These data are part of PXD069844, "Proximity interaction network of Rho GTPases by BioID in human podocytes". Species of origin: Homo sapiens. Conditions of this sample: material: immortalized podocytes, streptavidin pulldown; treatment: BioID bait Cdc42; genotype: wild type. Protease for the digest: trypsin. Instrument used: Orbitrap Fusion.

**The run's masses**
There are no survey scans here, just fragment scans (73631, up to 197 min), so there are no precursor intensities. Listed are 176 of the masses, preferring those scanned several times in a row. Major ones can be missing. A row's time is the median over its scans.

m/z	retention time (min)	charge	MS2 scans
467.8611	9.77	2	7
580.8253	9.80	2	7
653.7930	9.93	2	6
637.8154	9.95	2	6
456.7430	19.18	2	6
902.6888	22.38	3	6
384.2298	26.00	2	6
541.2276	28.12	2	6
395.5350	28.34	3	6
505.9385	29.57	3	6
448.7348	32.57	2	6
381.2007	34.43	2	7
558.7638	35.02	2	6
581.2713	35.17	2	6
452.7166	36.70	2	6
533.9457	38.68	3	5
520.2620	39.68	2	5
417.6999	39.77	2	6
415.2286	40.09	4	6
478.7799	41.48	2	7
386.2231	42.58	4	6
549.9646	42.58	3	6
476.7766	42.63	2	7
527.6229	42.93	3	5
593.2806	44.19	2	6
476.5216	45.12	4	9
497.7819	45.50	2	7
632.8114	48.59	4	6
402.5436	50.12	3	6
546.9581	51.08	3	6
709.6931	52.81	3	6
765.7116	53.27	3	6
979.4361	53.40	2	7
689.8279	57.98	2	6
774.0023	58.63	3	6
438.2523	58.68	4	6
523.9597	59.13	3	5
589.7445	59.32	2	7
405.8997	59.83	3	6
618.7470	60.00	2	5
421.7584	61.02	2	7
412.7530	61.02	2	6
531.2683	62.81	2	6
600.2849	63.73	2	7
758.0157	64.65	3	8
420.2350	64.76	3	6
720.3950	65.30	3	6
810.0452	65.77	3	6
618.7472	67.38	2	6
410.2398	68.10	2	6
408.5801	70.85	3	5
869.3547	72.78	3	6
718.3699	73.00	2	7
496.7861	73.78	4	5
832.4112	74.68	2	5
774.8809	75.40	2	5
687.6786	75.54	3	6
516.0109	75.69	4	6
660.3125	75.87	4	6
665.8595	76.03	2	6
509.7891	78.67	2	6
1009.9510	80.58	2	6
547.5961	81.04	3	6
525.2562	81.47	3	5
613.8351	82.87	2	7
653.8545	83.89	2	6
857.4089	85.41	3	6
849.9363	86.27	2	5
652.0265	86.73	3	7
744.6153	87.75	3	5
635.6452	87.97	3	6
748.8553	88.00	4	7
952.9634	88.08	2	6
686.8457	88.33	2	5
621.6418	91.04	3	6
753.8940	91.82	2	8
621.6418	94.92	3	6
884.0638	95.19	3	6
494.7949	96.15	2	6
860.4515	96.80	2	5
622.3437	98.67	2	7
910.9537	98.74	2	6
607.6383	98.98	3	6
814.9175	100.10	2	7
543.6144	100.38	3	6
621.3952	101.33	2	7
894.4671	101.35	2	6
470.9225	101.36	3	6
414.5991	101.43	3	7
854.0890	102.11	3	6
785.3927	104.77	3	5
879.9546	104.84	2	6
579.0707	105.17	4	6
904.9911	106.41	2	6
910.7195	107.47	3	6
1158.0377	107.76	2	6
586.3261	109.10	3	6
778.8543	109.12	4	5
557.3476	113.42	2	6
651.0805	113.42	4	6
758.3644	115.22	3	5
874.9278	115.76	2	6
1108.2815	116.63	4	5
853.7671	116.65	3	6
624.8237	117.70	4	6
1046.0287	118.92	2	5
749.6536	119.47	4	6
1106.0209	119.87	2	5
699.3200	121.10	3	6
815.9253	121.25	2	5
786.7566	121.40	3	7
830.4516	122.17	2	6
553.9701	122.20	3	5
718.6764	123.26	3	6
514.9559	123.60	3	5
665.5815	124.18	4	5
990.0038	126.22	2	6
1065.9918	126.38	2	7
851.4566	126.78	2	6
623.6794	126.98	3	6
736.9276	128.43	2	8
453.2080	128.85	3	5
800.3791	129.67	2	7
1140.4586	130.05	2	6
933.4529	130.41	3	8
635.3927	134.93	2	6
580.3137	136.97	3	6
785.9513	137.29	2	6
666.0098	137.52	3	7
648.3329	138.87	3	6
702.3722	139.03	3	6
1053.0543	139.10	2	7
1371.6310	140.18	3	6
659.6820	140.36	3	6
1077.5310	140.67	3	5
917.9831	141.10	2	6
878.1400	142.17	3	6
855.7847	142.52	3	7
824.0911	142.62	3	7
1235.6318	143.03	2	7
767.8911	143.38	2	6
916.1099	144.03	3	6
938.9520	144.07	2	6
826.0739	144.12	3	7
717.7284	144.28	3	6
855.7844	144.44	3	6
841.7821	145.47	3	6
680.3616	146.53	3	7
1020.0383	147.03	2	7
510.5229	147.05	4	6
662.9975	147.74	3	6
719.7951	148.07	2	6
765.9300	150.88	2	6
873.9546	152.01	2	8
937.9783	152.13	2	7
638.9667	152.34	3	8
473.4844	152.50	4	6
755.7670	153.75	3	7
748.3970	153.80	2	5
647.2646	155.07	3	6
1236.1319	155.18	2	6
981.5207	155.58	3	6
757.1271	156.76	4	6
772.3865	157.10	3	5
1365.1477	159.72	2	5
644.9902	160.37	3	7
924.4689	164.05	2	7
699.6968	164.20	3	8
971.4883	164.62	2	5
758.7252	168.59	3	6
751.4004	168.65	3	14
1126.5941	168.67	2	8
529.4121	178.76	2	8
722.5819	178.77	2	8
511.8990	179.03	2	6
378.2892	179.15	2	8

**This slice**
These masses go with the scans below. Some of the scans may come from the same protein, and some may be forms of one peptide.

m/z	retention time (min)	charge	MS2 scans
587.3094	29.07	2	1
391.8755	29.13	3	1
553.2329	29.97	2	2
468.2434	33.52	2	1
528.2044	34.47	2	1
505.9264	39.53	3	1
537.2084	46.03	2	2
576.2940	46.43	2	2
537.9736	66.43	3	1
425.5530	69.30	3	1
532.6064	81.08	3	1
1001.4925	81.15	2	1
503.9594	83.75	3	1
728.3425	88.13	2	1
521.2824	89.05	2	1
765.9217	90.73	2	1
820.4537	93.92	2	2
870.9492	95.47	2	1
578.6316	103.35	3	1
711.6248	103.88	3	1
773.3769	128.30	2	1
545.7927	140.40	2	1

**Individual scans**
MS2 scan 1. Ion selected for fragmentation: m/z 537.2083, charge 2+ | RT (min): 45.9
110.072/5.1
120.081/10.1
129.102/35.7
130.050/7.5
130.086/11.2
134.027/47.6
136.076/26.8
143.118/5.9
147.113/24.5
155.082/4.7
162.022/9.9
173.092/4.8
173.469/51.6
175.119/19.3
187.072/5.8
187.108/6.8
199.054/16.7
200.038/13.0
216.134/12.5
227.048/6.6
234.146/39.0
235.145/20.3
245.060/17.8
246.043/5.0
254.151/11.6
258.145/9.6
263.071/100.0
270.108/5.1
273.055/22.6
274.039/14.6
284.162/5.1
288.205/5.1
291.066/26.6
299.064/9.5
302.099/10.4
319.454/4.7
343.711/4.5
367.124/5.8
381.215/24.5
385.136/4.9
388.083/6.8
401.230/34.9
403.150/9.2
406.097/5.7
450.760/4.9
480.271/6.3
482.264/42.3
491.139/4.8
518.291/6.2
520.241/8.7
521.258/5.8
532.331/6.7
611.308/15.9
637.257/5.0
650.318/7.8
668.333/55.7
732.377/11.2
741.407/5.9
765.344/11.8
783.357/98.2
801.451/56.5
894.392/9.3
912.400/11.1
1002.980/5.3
Best hit: C[+58.0055]EDGETFSK - very strong, 99%
Interpreted peaks: imm(F) = 120.081, y1-H2O+ = 129.102, y1-NH3+ = 130.086, a1+ = 134.027, y1+ = 147.113, int GE = 187.072, y2-H2O+ = 216.134, y2+ = 234.146, a2+ = 263.071, b2-H2O+ = 273.055, b2+ = 291.066, int EDG = 302.099, y3+ = 381.215, b3-H2O+ = 388.083, int DGET = 403.150, b3+ = 406.097, y4+ = 482.264, y5+ = 611.308, y6-H2O+ = 650.318, y6+ = 668.333, y7-H2O+ = 765.344, y7+ = 783.357, y8-H2O+ = 894.392, y8+ = 912.400

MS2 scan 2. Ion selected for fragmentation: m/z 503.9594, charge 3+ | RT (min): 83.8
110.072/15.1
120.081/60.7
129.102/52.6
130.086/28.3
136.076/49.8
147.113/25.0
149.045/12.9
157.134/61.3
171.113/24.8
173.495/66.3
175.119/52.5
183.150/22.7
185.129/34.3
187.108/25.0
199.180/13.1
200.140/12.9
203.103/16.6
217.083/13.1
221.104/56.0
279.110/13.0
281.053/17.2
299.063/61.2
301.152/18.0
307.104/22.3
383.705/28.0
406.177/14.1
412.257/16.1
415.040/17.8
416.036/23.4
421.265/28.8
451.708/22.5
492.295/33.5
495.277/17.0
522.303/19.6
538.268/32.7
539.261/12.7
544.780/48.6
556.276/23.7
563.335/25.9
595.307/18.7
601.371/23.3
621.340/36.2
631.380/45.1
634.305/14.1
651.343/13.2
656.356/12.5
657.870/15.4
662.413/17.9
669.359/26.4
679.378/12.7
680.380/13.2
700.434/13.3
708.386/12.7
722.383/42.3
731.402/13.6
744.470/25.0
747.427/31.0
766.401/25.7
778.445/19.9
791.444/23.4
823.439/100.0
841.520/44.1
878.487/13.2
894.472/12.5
Best hit: K[+58.0055]NPASLPLTQAALK - weak, 40%
Interpreted peaks: y1-H2O+ = 129.102, y1-NH3+ = 130.086, y1+ = 147.113, b2+ = 301.152, b7++ = 383.705, y8-H2O++ = 412.257, y8++ = 421.265, b5-H2O+ = 538.268, b5+ = 556.276, y6+ = 631.380, b6-H2O+ = 651.343, b6+ = 669.359, y7+ = 744.470, b7+ = 766.401, y8+ = 841.520

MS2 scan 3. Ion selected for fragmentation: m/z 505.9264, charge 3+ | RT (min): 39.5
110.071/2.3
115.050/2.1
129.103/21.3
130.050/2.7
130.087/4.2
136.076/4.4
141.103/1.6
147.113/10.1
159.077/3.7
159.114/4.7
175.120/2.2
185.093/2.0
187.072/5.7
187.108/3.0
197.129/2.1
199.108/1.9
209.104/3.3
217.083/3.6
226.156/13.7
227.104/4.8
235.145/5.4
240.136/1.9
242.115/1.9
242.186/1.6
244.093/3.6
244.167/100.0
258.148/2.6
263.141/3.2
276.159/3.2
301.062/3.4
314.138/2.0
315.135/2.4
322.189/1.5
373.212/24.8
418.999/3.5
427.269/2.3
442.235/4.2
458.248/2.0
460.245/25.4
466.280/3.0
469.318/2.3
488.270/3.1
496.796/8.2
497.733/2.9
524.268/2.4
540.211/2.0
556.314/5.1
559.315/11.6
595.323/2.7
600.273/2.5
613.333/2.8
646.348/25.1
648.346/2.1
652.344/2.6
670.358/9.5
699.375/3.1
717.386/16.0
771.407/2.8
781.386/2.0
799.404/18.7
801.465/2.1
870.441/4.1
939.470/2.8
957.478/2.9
Best hit: KLGAGEGGEASVSPEK - very strong, 99%
Interpreted peaks: int GG = 115.050, y1-H2O+ = 129.103, y1-NH3+ = 130.087, b3-H2O++ = 141.103, y1+ = 147.113, int AS = 159.077, int SP = 185.093, int GE = 187.072, y3++ = 187.108, int PE-CO = 199.108, int PE = 227.104, b2+ = 242.186, int GEG = 244.093, y2-H2O+ = 258.148, y2+ = 276.159, int SPE = 314.138, int GAGE = 315.135, y3+ = 373.212, b5+ = 427.269, y4-H2O+ = 442.235, y4+ = 460.245, b6+ = 556.314, y5+ = 559.315, b7-H2O+ = 595.323, b7+ = 613.333, y6+ = 646.348, b8-H2O+ = 652.344, b8+ = 670.358, y7-H2O+ = 699.375, y7+ = 717.386, a9+ = 771.407, b9-H2O+ = 781.386, b9+ = 799.404, b10+ = 870.441, b11-H2O+ = 939.470, b11+ = 957.478

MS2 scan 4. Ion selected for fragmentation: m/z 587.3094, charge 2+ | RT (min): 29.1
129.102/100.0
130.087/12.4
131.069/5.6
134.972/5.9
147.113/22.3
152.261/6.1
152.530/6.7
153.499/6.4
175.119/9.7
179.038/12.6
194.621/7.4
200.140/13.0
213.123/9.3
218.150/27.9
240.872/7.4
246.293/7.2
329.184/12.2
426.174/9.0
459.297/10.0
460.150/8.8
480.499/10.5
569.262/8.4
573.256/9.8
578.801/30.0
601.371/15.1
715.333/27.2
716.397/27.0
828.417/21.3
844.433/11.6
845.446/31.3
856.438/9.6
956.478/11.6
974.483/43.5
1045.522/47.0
Best hit: KAEEDAALQAK - very strong, 99%
Interpreted peaks: y1-H2O+ = 129.102, y1-NH3+ = 130.087, y1+ = 147.113, b2+ = 200.140, y2+ = 218.150, b3+ = 329.184, y4+ = 459.297, b5+ = 573.256, prec-NH3++ = 578.801, y6+ = 601.371, b7+ = 715.333, y7+ = 716.397, b8+ = 828.417, y8+ = 845.446, b9+ = 956.478, y9+ = 974.483, y10+ = 1045.522

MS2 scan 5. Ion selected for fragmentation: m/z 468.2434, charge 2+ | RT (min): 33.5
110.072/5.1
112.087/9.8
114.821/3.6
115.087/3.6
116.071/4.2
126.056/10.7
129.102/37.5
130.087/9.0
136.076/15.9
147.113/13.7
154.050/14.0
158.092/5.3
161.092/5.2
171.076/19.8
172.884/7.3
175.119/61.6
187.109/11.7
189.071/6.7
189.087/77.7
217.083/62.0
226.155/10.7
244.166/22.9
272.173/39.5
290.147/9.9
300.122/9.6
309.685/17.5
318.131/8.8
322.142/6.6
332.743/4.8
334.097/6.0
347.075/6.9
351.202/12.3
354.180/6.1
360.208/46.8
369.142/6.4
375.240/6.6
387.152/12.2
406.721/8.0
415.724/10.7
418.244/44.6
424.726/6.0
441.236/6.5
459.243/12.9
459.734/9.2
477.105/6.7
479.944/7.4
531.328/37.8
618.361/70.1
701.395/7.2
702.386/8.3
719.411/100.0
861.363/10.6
Best hit: SETSIKDR - very strong, 99%
Interpreted peaks: imm(R-NH3) = 112.087, y1-NH3+ = 158.092, y1+ = 175.119, a2+ = 189.087, b2+ = 217.083, y2+ = 290.147, b3-H2O+ = 300.122, y5++ = 309.685, b3+ = 318.131, y6-H2O++ = 351.202, y6++ = 360.208, b4-H2O+ = 387.152, y7-H2O++ = 415.724, y3+ = 418.244, y7++ = 424.726, prec-H2O++ = 459.243, prec-NH3++ = 459.734, y4+ = 531.328, y5+ = 618.361, y6-H2O+ = 701.395, y6-NH3+ = 702.386, y6+ = 719.411

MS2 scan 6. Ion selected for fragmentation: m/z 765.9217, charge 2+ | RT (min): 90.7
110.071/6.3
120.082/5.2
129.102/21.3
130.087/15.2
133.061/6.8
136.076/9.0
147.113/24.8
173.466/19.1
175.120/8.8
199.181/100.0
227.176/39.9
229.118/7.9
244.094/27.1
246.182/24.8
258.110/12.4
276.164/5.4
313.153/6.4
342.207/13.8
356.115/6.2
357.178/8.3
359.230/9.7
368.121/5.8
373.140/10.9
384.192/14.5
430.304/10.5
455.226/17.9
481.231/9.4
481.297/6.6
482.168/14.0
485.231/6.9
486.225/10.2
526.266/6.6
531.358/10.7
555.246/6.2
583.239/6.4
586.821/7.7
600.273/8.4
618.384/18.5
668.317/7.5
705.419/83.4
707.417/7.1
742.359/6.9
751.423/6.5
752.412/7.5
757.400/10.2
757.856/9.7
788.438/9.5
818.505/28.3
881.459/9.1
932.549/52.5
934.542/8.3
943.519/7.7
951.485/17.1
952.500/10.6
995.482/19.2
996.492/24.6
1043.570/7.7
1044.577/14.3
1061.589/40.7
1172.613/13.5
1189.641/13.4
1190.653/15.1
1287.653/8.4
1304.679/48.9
Best hit: ILDQENLSSTALVK - very strong, 99%
Interpreted peaks: y1-H2O+ = 129.102, y1-NH3+ = 130.087, y1+ = 147.113, a2+ = 199.181, b2+ = 227.176, int LD = 229.118, int DQ = 244.094, y2+ = 246.182, int QE = 258.110, b3+ = 342.207, int LDQ = 357.178, int DQE = 373.140, y4+ = 430.304, int LDQE = 486.225, y5+ = 531.358, y11-NH3++ = 586.821, y6+ = 618.384, y7+ = 705.419, y8+ = 818.505, y9+ = 932.549, y10-H2O+ = 1043.570, y10-NH3+ = 1044.577, y10+ = 1061.589, y11-NH3+ = 1172.613, y11+ = 1189.641, y11+ isotope = 1190.653, y12-NH3+ = 1287.653, y12+ = 1304.679

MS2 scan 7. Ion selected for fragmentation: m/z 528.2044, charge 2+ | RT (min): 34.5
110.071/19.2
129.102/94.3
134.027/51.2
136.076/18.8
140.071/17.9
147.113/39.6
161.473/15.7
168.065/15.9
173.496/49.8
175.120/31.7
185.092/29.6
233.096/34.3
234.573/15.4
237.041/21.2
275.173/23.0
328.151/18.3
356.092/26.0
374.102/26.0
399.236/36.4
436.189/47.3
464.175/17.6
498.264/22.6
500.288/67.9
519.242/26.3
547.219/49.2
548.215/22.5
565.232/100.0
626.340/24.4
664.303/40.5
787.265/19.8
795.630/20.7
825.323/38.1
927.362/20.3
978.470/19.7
Best hit: ETC[+58.0055]VEC[+58.0055]QK - very strong, 99%
Interpreted peaks: y1-H2O+ = 129.102, y1+ = 147.113, y2+ = 275.173, b3-H2O+ = 374.102, y3+ = 436.189, y4-H2O+ = 547.219, y4+ = 565.232, y5+ = 664.303, y6+ = 825.323

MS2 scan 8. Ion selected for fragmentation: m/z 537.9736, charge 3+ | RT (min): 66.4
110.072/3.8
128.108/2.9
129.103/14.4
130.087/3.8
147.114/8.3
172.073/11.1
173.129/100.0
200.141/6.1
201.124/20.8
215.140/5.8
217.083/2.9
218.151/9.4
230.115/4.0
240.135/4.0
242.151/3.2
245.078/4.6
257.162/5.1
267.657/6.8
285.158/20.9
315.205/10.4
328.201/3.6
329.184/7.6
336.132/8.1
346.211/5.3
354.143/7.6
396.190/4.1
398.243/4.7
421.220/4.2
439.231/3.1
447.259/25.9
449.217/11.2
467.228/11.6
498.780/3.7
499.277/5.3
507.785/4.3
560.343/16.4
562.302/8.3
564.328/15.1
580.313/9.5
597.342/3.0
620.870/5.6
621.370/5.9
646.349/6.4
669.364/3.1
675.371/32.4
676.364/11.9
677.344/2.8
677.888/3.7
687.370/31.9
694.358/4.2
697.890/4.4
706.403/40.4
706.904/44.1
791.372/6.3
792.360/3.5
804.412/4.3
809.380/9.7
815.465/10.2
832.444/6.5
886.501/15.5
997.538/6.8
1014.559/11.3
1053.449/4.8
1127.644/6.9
Best hit: SLGNILQAKPTSSPAK - very strong, 99%
Interpreted peaks: y1-H2O+ = 129.103, y1-NH3+ = 130.087, y1+ = 147.114, int GN = 172.073, a2+ = 173.129, y2-H2O+ = 200.141, b2+ = 201.124, y2+ = 218.151, b3-H2O+ = 240.135, int LQ = 242.151, int LGN = 285.158, y3+ = 315.205, int QAK = 328.201, int LGNI = 398.243, y10-H2O++ = 498.780, y10++ = 507.785, y11++ = 564.328, y12++ = 620.870, y12++ isotope = 621.370, y7-H2O+ = 669.364, y13++ = 677.888, y7+ = 687.370, b14++ = 697.890, y14++ = 706.403, y14++ isotope = 706.904, y8+ = 815.465, y9+ = 886.501, y10-NH3+ = 997.538, y10+ = 1014.559, y11+ = 1127.644

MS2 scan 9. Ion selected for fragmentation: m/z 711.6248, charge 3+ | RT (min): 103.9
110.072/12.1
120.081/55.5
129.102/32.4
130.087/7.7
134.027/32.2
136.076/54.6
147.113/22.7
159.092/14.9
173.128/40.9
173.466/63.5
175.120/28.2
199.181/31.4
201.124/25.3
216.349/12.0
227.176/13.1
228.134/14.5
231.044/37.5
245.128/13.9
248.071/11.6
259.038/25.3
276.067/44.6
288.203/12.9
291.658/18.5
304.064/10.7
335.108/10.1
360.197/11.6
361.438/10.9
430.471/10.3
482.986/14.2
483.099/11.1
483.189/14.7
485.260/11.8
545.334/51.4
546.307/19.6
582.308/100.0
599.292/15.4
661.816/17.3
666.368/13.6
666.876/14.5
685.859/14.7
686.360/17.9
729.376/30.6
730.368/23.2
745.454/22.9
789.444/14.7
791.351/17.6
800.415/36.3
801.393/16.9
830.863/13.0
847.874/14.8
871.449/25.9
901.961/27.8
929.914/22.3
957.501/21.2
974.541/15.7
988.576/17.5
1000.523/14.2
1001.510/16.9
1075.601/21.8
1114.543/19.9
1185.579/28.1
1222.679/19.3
Best hit: C[+58.0055]NYNC[+58.0055]PHANEAAFPFYR - very strong, 99%
Interpreted peaks: imm(H) = 110.072, imm(F) = 120.081, a1+ = 134.027, imm(Y) = 136.076, y1+ = 175.120, a2+ = 248.071, b2-NH3+ = 259.038, b2+ = 276.067, y4++ = 291.658, y3+ = 485.260, y4+ = 582.308, y11++ = 661.816, y5+ = 729.376, y6+ = 800.415, y14++ = 847.874, y7+ = 871.449, y9+ = 1114.543, y10+ = 1185.579

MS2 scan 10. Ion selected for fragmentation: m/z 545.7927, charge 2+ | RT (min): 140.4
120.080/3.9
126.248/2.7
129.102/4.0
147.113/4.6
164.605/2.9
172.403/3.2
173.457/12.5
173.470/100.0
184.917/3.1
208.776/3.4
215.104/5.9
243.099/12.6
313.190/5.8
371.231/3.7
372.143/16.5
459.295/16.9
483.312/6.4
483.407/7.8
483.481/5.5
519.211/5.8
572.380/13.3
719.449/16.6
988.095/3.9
Best hit: [+27.9949]-DVEFLAQLK - strong, 90%
Interpreted peaks: imm(F) = 120.080, y1-H2O+ = 129.102, y1+ = 147.113, a2+ = 215.104, b2+ = 243.099, int LAQ = 313.190, y3-NH3+ = 371.231, b3+ = 372.143, y4+ = 459.295, b4+ = 519.211, y5+ = 572.380, y6+ = 719.449

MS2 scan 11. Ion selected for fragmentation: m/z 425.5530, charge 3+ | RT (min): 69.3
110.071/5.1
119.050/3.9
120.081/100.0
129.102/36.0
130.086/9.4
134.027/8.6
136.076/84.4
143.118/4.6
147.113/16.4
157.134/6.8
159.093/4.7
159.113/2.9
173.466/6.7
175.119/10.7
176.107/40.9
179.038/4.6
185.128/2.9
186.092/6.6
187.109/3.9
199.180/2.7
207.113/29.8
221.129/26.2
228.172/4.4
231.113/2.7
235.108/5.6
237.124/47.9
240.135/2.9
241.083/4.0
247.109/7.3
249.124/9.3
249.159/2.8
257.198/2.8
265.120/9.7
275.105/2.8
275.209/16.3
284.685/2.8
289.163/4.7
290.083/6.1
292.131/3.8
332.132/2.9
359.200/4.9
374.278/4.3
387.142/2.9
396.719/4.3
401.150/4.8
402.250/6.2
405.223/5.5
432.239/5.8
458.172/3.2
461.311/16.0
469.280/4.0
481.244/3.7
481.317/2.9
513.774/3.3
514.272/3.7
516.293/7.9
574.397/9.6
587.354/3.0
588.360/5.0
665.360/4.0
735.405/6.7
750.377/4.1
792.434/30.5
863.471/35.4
Best hit: FTYAGC[+58.0055]LSVKK - very strong, 99%
Interpreted peaks: imm(F) = 120.081, y1-H2O+ = 129.102, y1-NH3+ = 130.086, imm(Y) = 136.076, y1+ = 147.113, int SV-CO = 159.113, int SV = 187.109, int YA-CO = 207.113, a2+ = 221.129, int VK = 228.172, b2-H2O+ = 231.113, int YA = 235.108, int TY-CO = 237.124, int TY-H2O = 247.109, b2+ = 249.124, y2-H2O+ = 257.198, int TY = 265.120, int C[+58.0055]L = 275.105, y2+ = 275.209, int AGC[+58.0055] = 290.083, int YAG = 292.131, y6-H2O++ = 359.200, y3+ = 374.278, y7++ = 396.719, y8++ = 432.239, y4+ = 461.311, y9++ = 513.774, y9++ isotope = 514.272, y5+ = 574.397, y6+ = 735.405, y7+ = 792.434, y8+ = 863.471

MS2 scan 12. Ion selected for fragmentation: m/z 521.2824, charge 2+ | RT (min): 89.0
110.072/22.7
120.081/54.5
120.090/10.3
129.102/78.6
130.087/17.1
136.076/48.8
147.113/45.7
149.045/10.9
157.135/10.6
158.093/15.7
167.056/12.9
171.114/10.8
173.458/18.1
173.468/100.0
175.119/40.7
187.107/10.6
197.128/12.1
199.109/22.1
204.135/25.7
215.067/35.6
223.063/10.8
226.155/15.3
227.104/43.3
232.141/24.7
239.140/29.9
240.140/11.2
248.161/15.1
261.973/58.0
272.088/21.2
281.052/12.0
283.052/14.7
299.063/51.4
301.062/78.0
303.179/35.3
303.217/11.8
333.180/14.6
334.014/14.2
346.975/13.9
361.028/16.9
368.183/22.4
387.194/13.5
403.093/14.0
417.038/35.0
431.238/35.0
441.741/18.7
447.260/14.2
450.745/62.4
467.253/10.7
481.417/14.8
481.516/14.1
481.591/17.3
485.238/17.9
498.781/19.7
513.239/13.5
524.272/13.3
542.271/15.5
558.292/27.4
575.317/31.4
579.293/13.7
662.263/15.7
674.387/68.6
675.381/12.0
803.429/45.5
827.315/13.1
Best hit: [+27.9949]-LPEVQQATK - strong, 85%
Interpreted peaks: y1-H2O+ = 129.102, y1-NH3+ = 130.087, y1+ = 147.113, b2+ = 239.140, y2+ = 248.161, b3+ = 368.183, y8-H2O++ = 441.741, y4+ = 447.260, y8++ = 450.745, b4+ = 467.253, int EVQQ = 485.238, y5-NH3+ = 558.292, y5+ = 575.317, y6+ = 674.387, y7+ = 803.429

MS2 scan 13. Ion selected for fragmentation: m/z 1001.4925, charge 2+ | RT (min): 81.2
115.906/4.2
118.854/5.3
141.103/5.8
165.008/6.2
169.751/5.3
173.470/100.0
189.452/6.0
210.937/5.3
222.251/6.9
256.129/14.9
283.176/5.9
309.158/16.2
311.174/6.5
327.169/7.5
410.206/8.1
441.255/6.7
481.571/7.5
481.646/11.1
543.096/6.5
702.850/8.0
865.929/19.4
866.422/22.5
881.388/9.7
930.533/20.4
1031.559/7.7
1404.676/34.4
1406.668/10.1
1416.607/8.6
Best hit: AVTPASAPDC[+58.0055]TPVNSATTLK - weak, 60%
Interpreted peaks: int PAS = 256.129, int PVN = 311.174, int PASA = 327.169, y13++ = 702.850, y17++ = 865.929, y9+ = 930.533, y10+ = 1031.559, y13+ = 1404.676

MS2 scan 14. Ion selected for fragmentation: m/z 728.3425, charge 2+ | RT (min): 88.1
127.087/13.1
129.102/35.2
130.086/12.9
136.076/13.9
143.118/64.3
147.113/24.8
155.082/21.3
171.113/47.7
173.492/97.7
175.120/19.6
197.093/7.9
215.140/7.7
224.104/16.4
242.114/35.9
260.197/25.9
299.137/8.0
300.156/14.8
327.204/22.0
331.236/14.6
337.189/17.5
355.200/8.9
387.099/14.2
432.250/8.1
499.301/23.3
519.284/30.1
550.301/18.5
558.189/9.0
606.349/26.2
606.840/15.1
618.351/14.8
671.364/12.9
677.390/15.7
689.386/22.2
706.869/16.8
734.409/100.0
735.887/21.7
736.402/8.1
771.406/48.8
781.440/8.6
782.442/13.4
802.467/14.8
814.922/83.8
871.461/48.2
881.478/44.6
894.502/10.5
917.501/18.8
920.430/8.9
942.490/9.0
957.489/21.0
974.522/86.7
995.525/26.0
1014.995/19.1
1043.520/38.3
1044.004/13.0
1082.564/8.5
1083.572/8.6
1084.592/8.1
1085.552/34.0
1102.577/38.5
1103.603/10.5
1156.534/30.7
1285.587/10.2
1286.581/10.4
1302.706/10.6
Best hit: GLEC[+58.0055]NFGASSTALK - very strong, 99%
Interpreted peaks: y1-H2O+ = 129.102, y1-NH3+ = 130.086, a2+ = 143.118, y1+ = 147.113, b2+ = 171.113, y2+ = 260.197, b3+ = 300.156, y3+ = 331.236, b5-NH3+ = 558.189, y6+ = 606.349, y7+ = 677.390, y8+ = 734.409, y9+ = 881.478, y10+ = 995.525, y11+ = 1156.534, y12+ = 1285.587, y12+ isotope = 1286.581
Another precursor seems to contribute: GPSLQGDLAVSGDIK [z=2] - b2+ = 155.082, b3+ = 242.114, b4+ = 355.200, y4+ = 432.250, y5+ = 519.284, y6+ = 618.351, y7+ = 689.386, y8+ = 802.467, y9+ = 917.501, y10+ = 974.522, y11+ = 1102.577, y13+ = 1302.706

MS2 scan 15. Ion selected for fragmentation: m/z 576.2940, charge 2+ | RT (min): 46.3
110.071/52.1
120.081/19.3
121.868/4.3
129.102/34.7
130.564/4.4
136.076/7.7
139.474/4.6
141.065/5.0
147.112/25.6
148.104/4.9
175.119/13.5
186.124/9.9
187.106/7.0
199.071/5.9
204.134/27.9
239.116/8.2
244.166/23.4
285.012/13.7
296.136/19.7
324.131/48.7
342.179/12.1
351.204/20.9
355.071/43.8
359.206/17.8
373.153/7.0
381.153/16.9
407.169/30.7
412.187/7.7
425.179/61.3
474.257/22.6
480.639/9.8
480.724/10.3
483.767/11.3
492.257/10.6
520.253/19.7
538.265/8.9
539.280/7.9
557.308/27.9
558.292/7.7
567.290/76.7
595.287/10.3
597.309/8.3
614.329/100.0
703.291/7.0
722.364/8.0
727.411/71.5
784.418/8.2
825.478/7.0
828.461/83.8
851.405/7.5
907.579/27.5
Best hit: [+27.9949]-SAHTLGPTPSR - moderate, 80%; else S[+27.9949]AHTLGPTPSR - very weak, 5%
The site of the modification is ambiguous.
Interpreted peaks for the first candidate: imm(H) = 110.071, y1+ = 175.119, int HT = 239.116, a3+ = 296.136, b3+ = 324.131, y3-NH3+ = 342.179, y3+ = 359.206, b4-H2O+ = 407.169, b4+ = 425.179, y9-H2O++ = 474.257, b5-H2O+ = 520.253, b5+ = 538.265, y5+ = 557.308, prec-H2O++ = 567.290, b6+ = 595.287, y6+ = 614.329, y7+ = 727.411, y8+ = 828.461

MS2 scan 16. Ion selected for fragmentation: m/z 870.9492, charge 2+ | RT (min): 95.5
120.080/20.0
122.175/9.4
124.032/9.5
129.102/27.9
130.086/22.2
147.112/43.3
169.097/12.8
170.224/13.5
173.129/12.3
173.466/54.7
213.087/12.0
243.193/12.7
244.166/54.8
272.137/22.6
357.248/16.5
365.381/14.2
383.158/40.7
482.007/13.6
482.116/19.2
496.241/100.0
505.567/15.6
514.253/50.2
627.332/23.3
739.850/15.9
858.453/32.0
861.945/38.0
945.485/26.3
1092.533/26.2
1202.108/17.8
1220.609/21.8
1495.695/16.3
Best hit: S[+27.9949]RPFTVAASFQSTSVK - very weak, 20%; else [+27.9949]-SRPFTVAASFQSTSVK - very weak, 15%
The site of the modification is ambiguous.
Interpreted peaks for the first candidate: imm(F) = 120.080, y1-H2O+ = 129.102, y1-NH3+ = 130.086, y1+ = 147.112, b2+ = 272.137, b14-NH3++ = 739.850, b8+ = 858.453, prec-H2O++ = 861.945, b9+ = 945.485, b10+ = 1092.533, b11+ = 1220.609, b14+ = 1495.695

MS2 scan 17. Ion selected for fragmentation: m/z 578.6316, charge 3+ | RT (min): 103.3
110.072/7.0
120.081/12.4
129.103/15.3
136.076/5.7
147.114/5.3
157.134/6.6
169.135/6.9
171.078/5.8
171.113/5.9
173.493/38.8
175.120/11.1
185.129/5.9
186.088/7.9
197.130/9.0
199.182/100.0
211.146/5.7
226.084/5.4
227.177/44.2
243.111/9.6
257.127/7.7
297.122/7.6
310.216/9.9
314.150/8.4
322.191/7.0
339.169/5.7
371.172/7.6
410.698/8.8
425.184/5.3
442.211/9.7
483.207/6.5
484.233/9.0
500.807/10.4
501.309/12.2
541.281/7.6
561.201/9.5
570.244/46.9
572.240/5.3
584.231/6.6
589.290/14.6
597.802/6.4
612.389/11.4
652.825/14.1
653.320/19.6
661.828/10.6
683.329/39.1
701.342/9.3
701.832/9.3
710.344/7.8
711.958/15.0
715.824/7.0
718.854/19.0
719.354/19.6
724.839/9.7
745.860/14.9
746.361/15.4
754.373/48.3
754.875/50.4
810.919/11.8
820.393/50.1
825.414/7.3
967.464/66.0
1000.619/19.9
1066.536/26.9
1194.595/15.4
Best hit: LLANQQVFHISC[+58.0055]FR - very strong, 99%
Interpreted peaks: imm(H) = 110.072, imm(F) = 120.081, y1+ = 175.120, int AN = 186.088, a2+ = 199.182, b2+ = 227.177, int NQ = 243.111, int QQ = 257.127, int ANQ = 314.150, y2+ = 322.191, int NQQ = 371.172, y6++ = 410.698, int ANQQ = 442.211, y3+ = 483.207, y7++ = 484.233, y4+ = 570.244, y9-NH3++ = 589.290, y9++ = 597.802, y10-H2O++ = 652.825, y10-NH3++ = 653.320, y10++ = 661.828, y5+ = 683.329, y11-NH3++ = 710.344, y11++ = 718.854, y11++ isotope = 719.354, y12-NH3++ = 745.860, y12-NH3++ isotope = 746.361, y12++ = 754.373, y12++ isotope = 754.875, y13++ = 810.919, y6+ = 820.393, y7+ = 967.464, y8+ = 1066.536, y9+ = 1194.595

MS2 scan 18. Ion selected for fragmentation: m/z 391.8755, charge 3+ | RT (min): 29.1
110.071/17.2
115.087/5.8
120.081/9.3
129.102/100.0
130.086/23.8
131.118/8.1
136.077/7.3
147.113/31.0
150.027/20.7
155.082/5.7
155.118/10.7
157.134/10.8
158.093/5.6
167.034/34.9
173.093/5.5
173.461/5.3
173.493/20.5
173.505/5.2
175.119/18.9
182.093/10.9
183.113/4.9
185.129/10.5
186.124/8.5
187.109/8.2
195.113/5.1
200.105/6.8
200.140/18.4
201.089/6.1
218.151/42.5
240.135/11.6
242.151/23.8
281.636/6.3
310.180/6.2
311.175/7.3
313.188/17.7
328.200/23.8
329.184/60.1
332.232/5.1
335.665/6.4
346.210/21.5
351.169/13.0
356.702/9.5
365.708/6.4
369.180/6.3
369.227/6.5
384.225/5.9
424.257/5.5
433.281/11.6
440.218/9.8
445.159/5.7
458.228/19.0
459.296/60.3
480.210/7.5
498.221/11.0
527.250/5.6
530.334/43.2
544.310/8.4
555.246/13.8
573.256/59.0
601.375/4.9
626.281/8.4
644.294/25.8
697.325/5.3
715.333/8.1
Same neutral mass as scan 4, in a different charge state and at about the same time. The peaks in common include that scan's b2+, b3+, b5+, b7+, y1+, y2+, y4+ and y6+.
Best hit: KAEEDAALQAK - very strong, 99%
Interpreted peaks: y1-H2O+ = 129.102, y1-NH3+ = 130.086, y1+ = 147.113, int AL-CO = 157.134, int AE-CO = 173.093, b2-NH3+ = 183.113, int AL = 185.129, int QA = 200.105, b2+ = 200.140, int AE = 201.089, y2+ = 218.151, int LQ = 242.151, b3-H2O+ = 311.175, int ALQ = 313.188, y3-H2O+ = 328.200, b3+ = 329.184, y3+ = 346.210, int AALQ = 384.225, b4-H2O+ = 440.218, int AEED = 445.159, b4+ = 458.228, y4+ = 459.296, y5+ = 530.334, b5-H2O+ = 555.246, b5+ = 573.256, y6+ = 601.375, b6-H2O+ = 626.281, b6+ = 644.294, b7-H2O+ = 697.325, b7+ = 715.333

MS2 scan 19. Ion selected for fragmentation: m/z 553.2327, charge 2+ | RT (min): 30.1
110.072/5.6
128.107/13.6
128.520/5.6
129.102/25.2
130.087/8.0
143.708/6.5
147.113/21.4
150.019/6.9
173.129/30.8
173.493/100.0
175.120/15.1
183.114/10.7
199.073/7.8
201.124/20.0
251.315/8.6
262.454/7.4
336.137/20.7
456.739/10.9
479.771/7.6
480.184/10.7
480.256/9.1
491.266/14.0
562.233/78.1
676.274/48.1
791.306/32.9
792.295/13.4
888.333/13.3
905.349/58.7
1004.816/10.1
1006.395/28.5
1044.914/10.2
Best hit: VTNDNPEC[+58.0055]R - very strong, 99%
Interpreted peaks: a2+ = 173.129, y1+ = 175.120, b2-H2O+ = 183.114, b2+ = 201.124, y2+ = 336.137, y4+ = 562.233, y5+ = 676.274, y6+ = 791.306, y7-NH3+ = 888.333, y7+ = 905.349, y8+ = 1006.395

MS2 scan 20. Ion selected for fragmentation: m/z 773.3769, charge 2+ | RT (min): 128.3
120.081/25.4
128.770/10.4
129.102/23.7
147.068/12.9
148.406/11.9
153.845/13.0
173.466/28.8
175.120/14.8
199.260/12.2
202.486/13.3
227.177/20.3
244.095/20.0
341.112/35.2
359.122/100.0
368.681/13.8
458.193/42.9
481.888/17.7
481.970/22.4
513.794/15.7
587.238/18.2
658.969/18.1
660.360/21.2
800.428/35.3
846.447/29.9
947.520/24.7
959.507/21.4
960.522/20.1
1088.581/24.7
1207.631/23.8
Best hit: [+27.9949]-SQDVELWEGEVVK - strong, 85%
Interpreted peaks: y1-H2O+ = 129.102, b2+ = 244.095, b3-H2O+ = 341.112, b3+ = 359.122, b4+ = 458.193, b5+ = 587.238, y6+ = 660.360, y7+ = 846.447, y9+ = 1088.581

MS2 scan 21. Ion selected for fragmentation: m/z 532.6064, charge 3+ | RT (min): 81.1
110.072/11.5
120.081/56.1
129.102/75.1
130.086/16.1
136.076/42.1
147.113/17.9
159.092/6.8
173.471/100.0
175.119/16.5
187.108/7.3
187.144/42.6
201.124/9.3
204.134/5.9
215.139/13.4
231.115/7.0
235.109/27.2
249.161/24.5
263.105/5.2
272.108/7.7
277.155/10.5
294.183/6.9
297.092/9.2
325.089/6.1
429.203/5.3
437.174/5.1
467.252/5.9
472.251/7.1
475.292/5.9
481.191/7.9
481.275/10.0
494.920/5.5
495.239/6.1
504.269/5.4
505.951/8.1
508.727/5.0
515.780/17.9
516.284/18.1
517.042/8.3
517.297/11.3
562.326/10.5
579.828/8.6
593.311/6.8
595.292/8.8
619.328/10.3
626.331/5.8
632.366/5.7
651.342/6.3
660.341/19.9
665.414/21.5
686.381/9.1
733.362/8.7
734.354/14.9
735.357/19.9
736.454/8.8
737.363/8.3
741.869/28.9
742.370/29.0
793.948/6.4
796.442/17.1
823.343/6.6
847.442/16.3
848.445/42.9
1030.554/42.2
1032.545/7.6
Best hit: IYC[+58.0055]KPHFNQLFK - very strong, 99%
Interpreted peaks: imm(H) = 110.072, imm(F) = 120.081, y1-H2O+ = 129.102, y1-NH3+ = 130.086, imm(Y) = 136.076, y1+ = 147.113, y3++ = 204.134, a2+ = 249.161, b2+ = 277.155, y2+ = 294.183, y7++ = 467.252, y8++ = 515.780, y8++ isotope = 516.284, y9++ = 579.828, y10++ = 660.341, y11-NH3++ = 733.362, y11++ = 741.869, y11++ isotope = 742.370, y6+ = 796.442, y8+ = 1030.554

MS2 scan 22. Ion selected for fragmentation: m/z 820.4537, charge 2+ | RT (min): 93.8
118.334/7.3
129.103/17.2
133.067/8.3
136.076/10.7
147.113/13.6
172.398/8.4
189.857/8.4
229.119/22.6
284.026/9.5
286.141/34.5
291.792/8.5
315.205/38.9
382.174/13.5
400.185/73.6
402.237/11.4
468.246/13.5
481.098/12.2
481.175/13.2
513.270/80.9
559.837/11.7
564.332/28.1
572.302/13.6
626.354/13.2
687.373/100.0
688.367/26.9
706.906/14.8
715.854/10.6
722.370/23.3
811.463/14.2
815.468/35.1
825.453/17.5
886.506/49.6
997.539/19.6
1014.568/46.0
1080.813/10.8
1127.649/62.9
Relative to scan 8, this peptide measures about 27.99 Da heavier. Recurring here: scan 8's y1+, y3+, y7+, y8+, y9+, y10+, y11+ and y11++. Moved by the same mass: scan 8's b2+ to 229.119.
Best hit: [+27.9949]-SLGNILQAKPTSSPAK - strong, 85%; else S[+27.9949]LGNILQAKPTSSPAK - very weak, 5%
The site of the modification is ambiguous.
Interpreted peaks for the first candidate: y1-H2O+ = 129.103, y1+ = 147.113, b2+ = 229.119, b3+ = 286.141, y3+ = 315.205, b4-H2O+ = 382.174, b4+ = 400.185, y4+ = 402.237, b5+ = 513.270, y11++ = 564.332, y6-H2O+ = 572.302, b6+ = 626.354, y7+ = 687.373, y8+ = 815.468, b8+ = 825.453, y9+ = 886.506, y10-NH3+ = 997.539, y10+ = 1014.568, y11+ = 1127.649

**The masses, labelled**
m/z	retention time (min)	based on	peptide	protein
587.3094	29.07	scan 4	KAEEDAALQAK	TCOF1
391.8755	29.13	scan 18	KAEEDAALQAK	TCOF1
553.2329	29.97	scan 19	VTNDNPEC[+58.0055]R	CCN1
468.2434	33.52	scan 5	SETSIKDR	LIMA1
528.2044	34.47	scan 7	ETC[+58.0055]VEC[+58.0055]QK	LIMA1
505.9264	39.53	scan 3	KLGAGEGGEASVSPEK	TCOF1
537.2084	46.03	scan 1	C[+58.0055]EDGETFSK	CCN1
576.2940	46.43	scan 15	[+27.9949]-SAHTLGPTPSR (site uncertain)	TCOF1
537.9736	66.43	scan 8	SLGNILQAKPTSSPAK	TCOF1
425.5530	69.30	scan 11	FTYAGC[+58.0055]LSVKK	CCN1
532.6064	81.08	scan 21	IYC[+58.0055]KPHFNQLFK	LIMA1
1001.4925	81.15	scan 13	AVTPASAPDC[+58.0055]TPVNSATTLK (uncertain)	AFAP1L2, if the peptide is right
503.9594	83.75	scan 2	K[+58.0055]NPASLPLTQAALK (only a guess)	TCOF1, if the peptide is right
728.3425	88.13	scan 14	GLEC[+58.0055]NFGASSTALK	CCN1
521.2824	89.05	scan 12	[+27.9949]-LPEVQQATK	TCOF1
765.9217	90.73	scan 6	ILDQENLSSTALVK	AFAP1L2
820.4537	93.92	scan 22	[+27.9949]-SLGNILQAKPTSSPAK (site uncertain)	TCOF1
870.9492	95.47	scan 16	S[+27.9949]RPFTVAASFQSTSVK (only a guess)	LIMA1, if the peptide is right
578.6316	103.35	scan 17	LLANQQVFHISC[+58.0055]FR	LIMA1
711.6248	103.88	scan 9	C[+58.0055]NYNC[+58.0055]PHANEAAFPFYR	CCN1
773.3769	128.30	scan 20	[+27.9949]-SQDVELWEGEVVK	LIMA1
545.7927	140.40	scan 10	[+27.9949]-DVEFLAQLK	PIP4K2A (or a close relative)

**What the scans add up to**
- Scans 1, 9, 11, 14 and 19: 5 peptides of CCN family member 1 (CCN1, O00622). These scans cover residues 75-88, 251-259, 298-308, 337-345 and 355-371 of its 381 residues.
- Scans 3, 4, 8, 12, 15, 18 and 22: 5 peptides of Treacle protein (TCOF1, Q13428). These scans cover residues 64-74, 571-586, 1130-1138, 1168-1178 and 1366-1381 of its 1488 residues. Scan 2 may belong here too.
- Scans 5, 7, 17, 20 and 21: 5 peptides of LIM domain and actin-binding protein 1 (LIMA1, Q9UHB6). These scans cover residues 263-270, 388-395, 403-416, 436-447 and 726-738 of its 759 residues. Scan 16 may belong here too.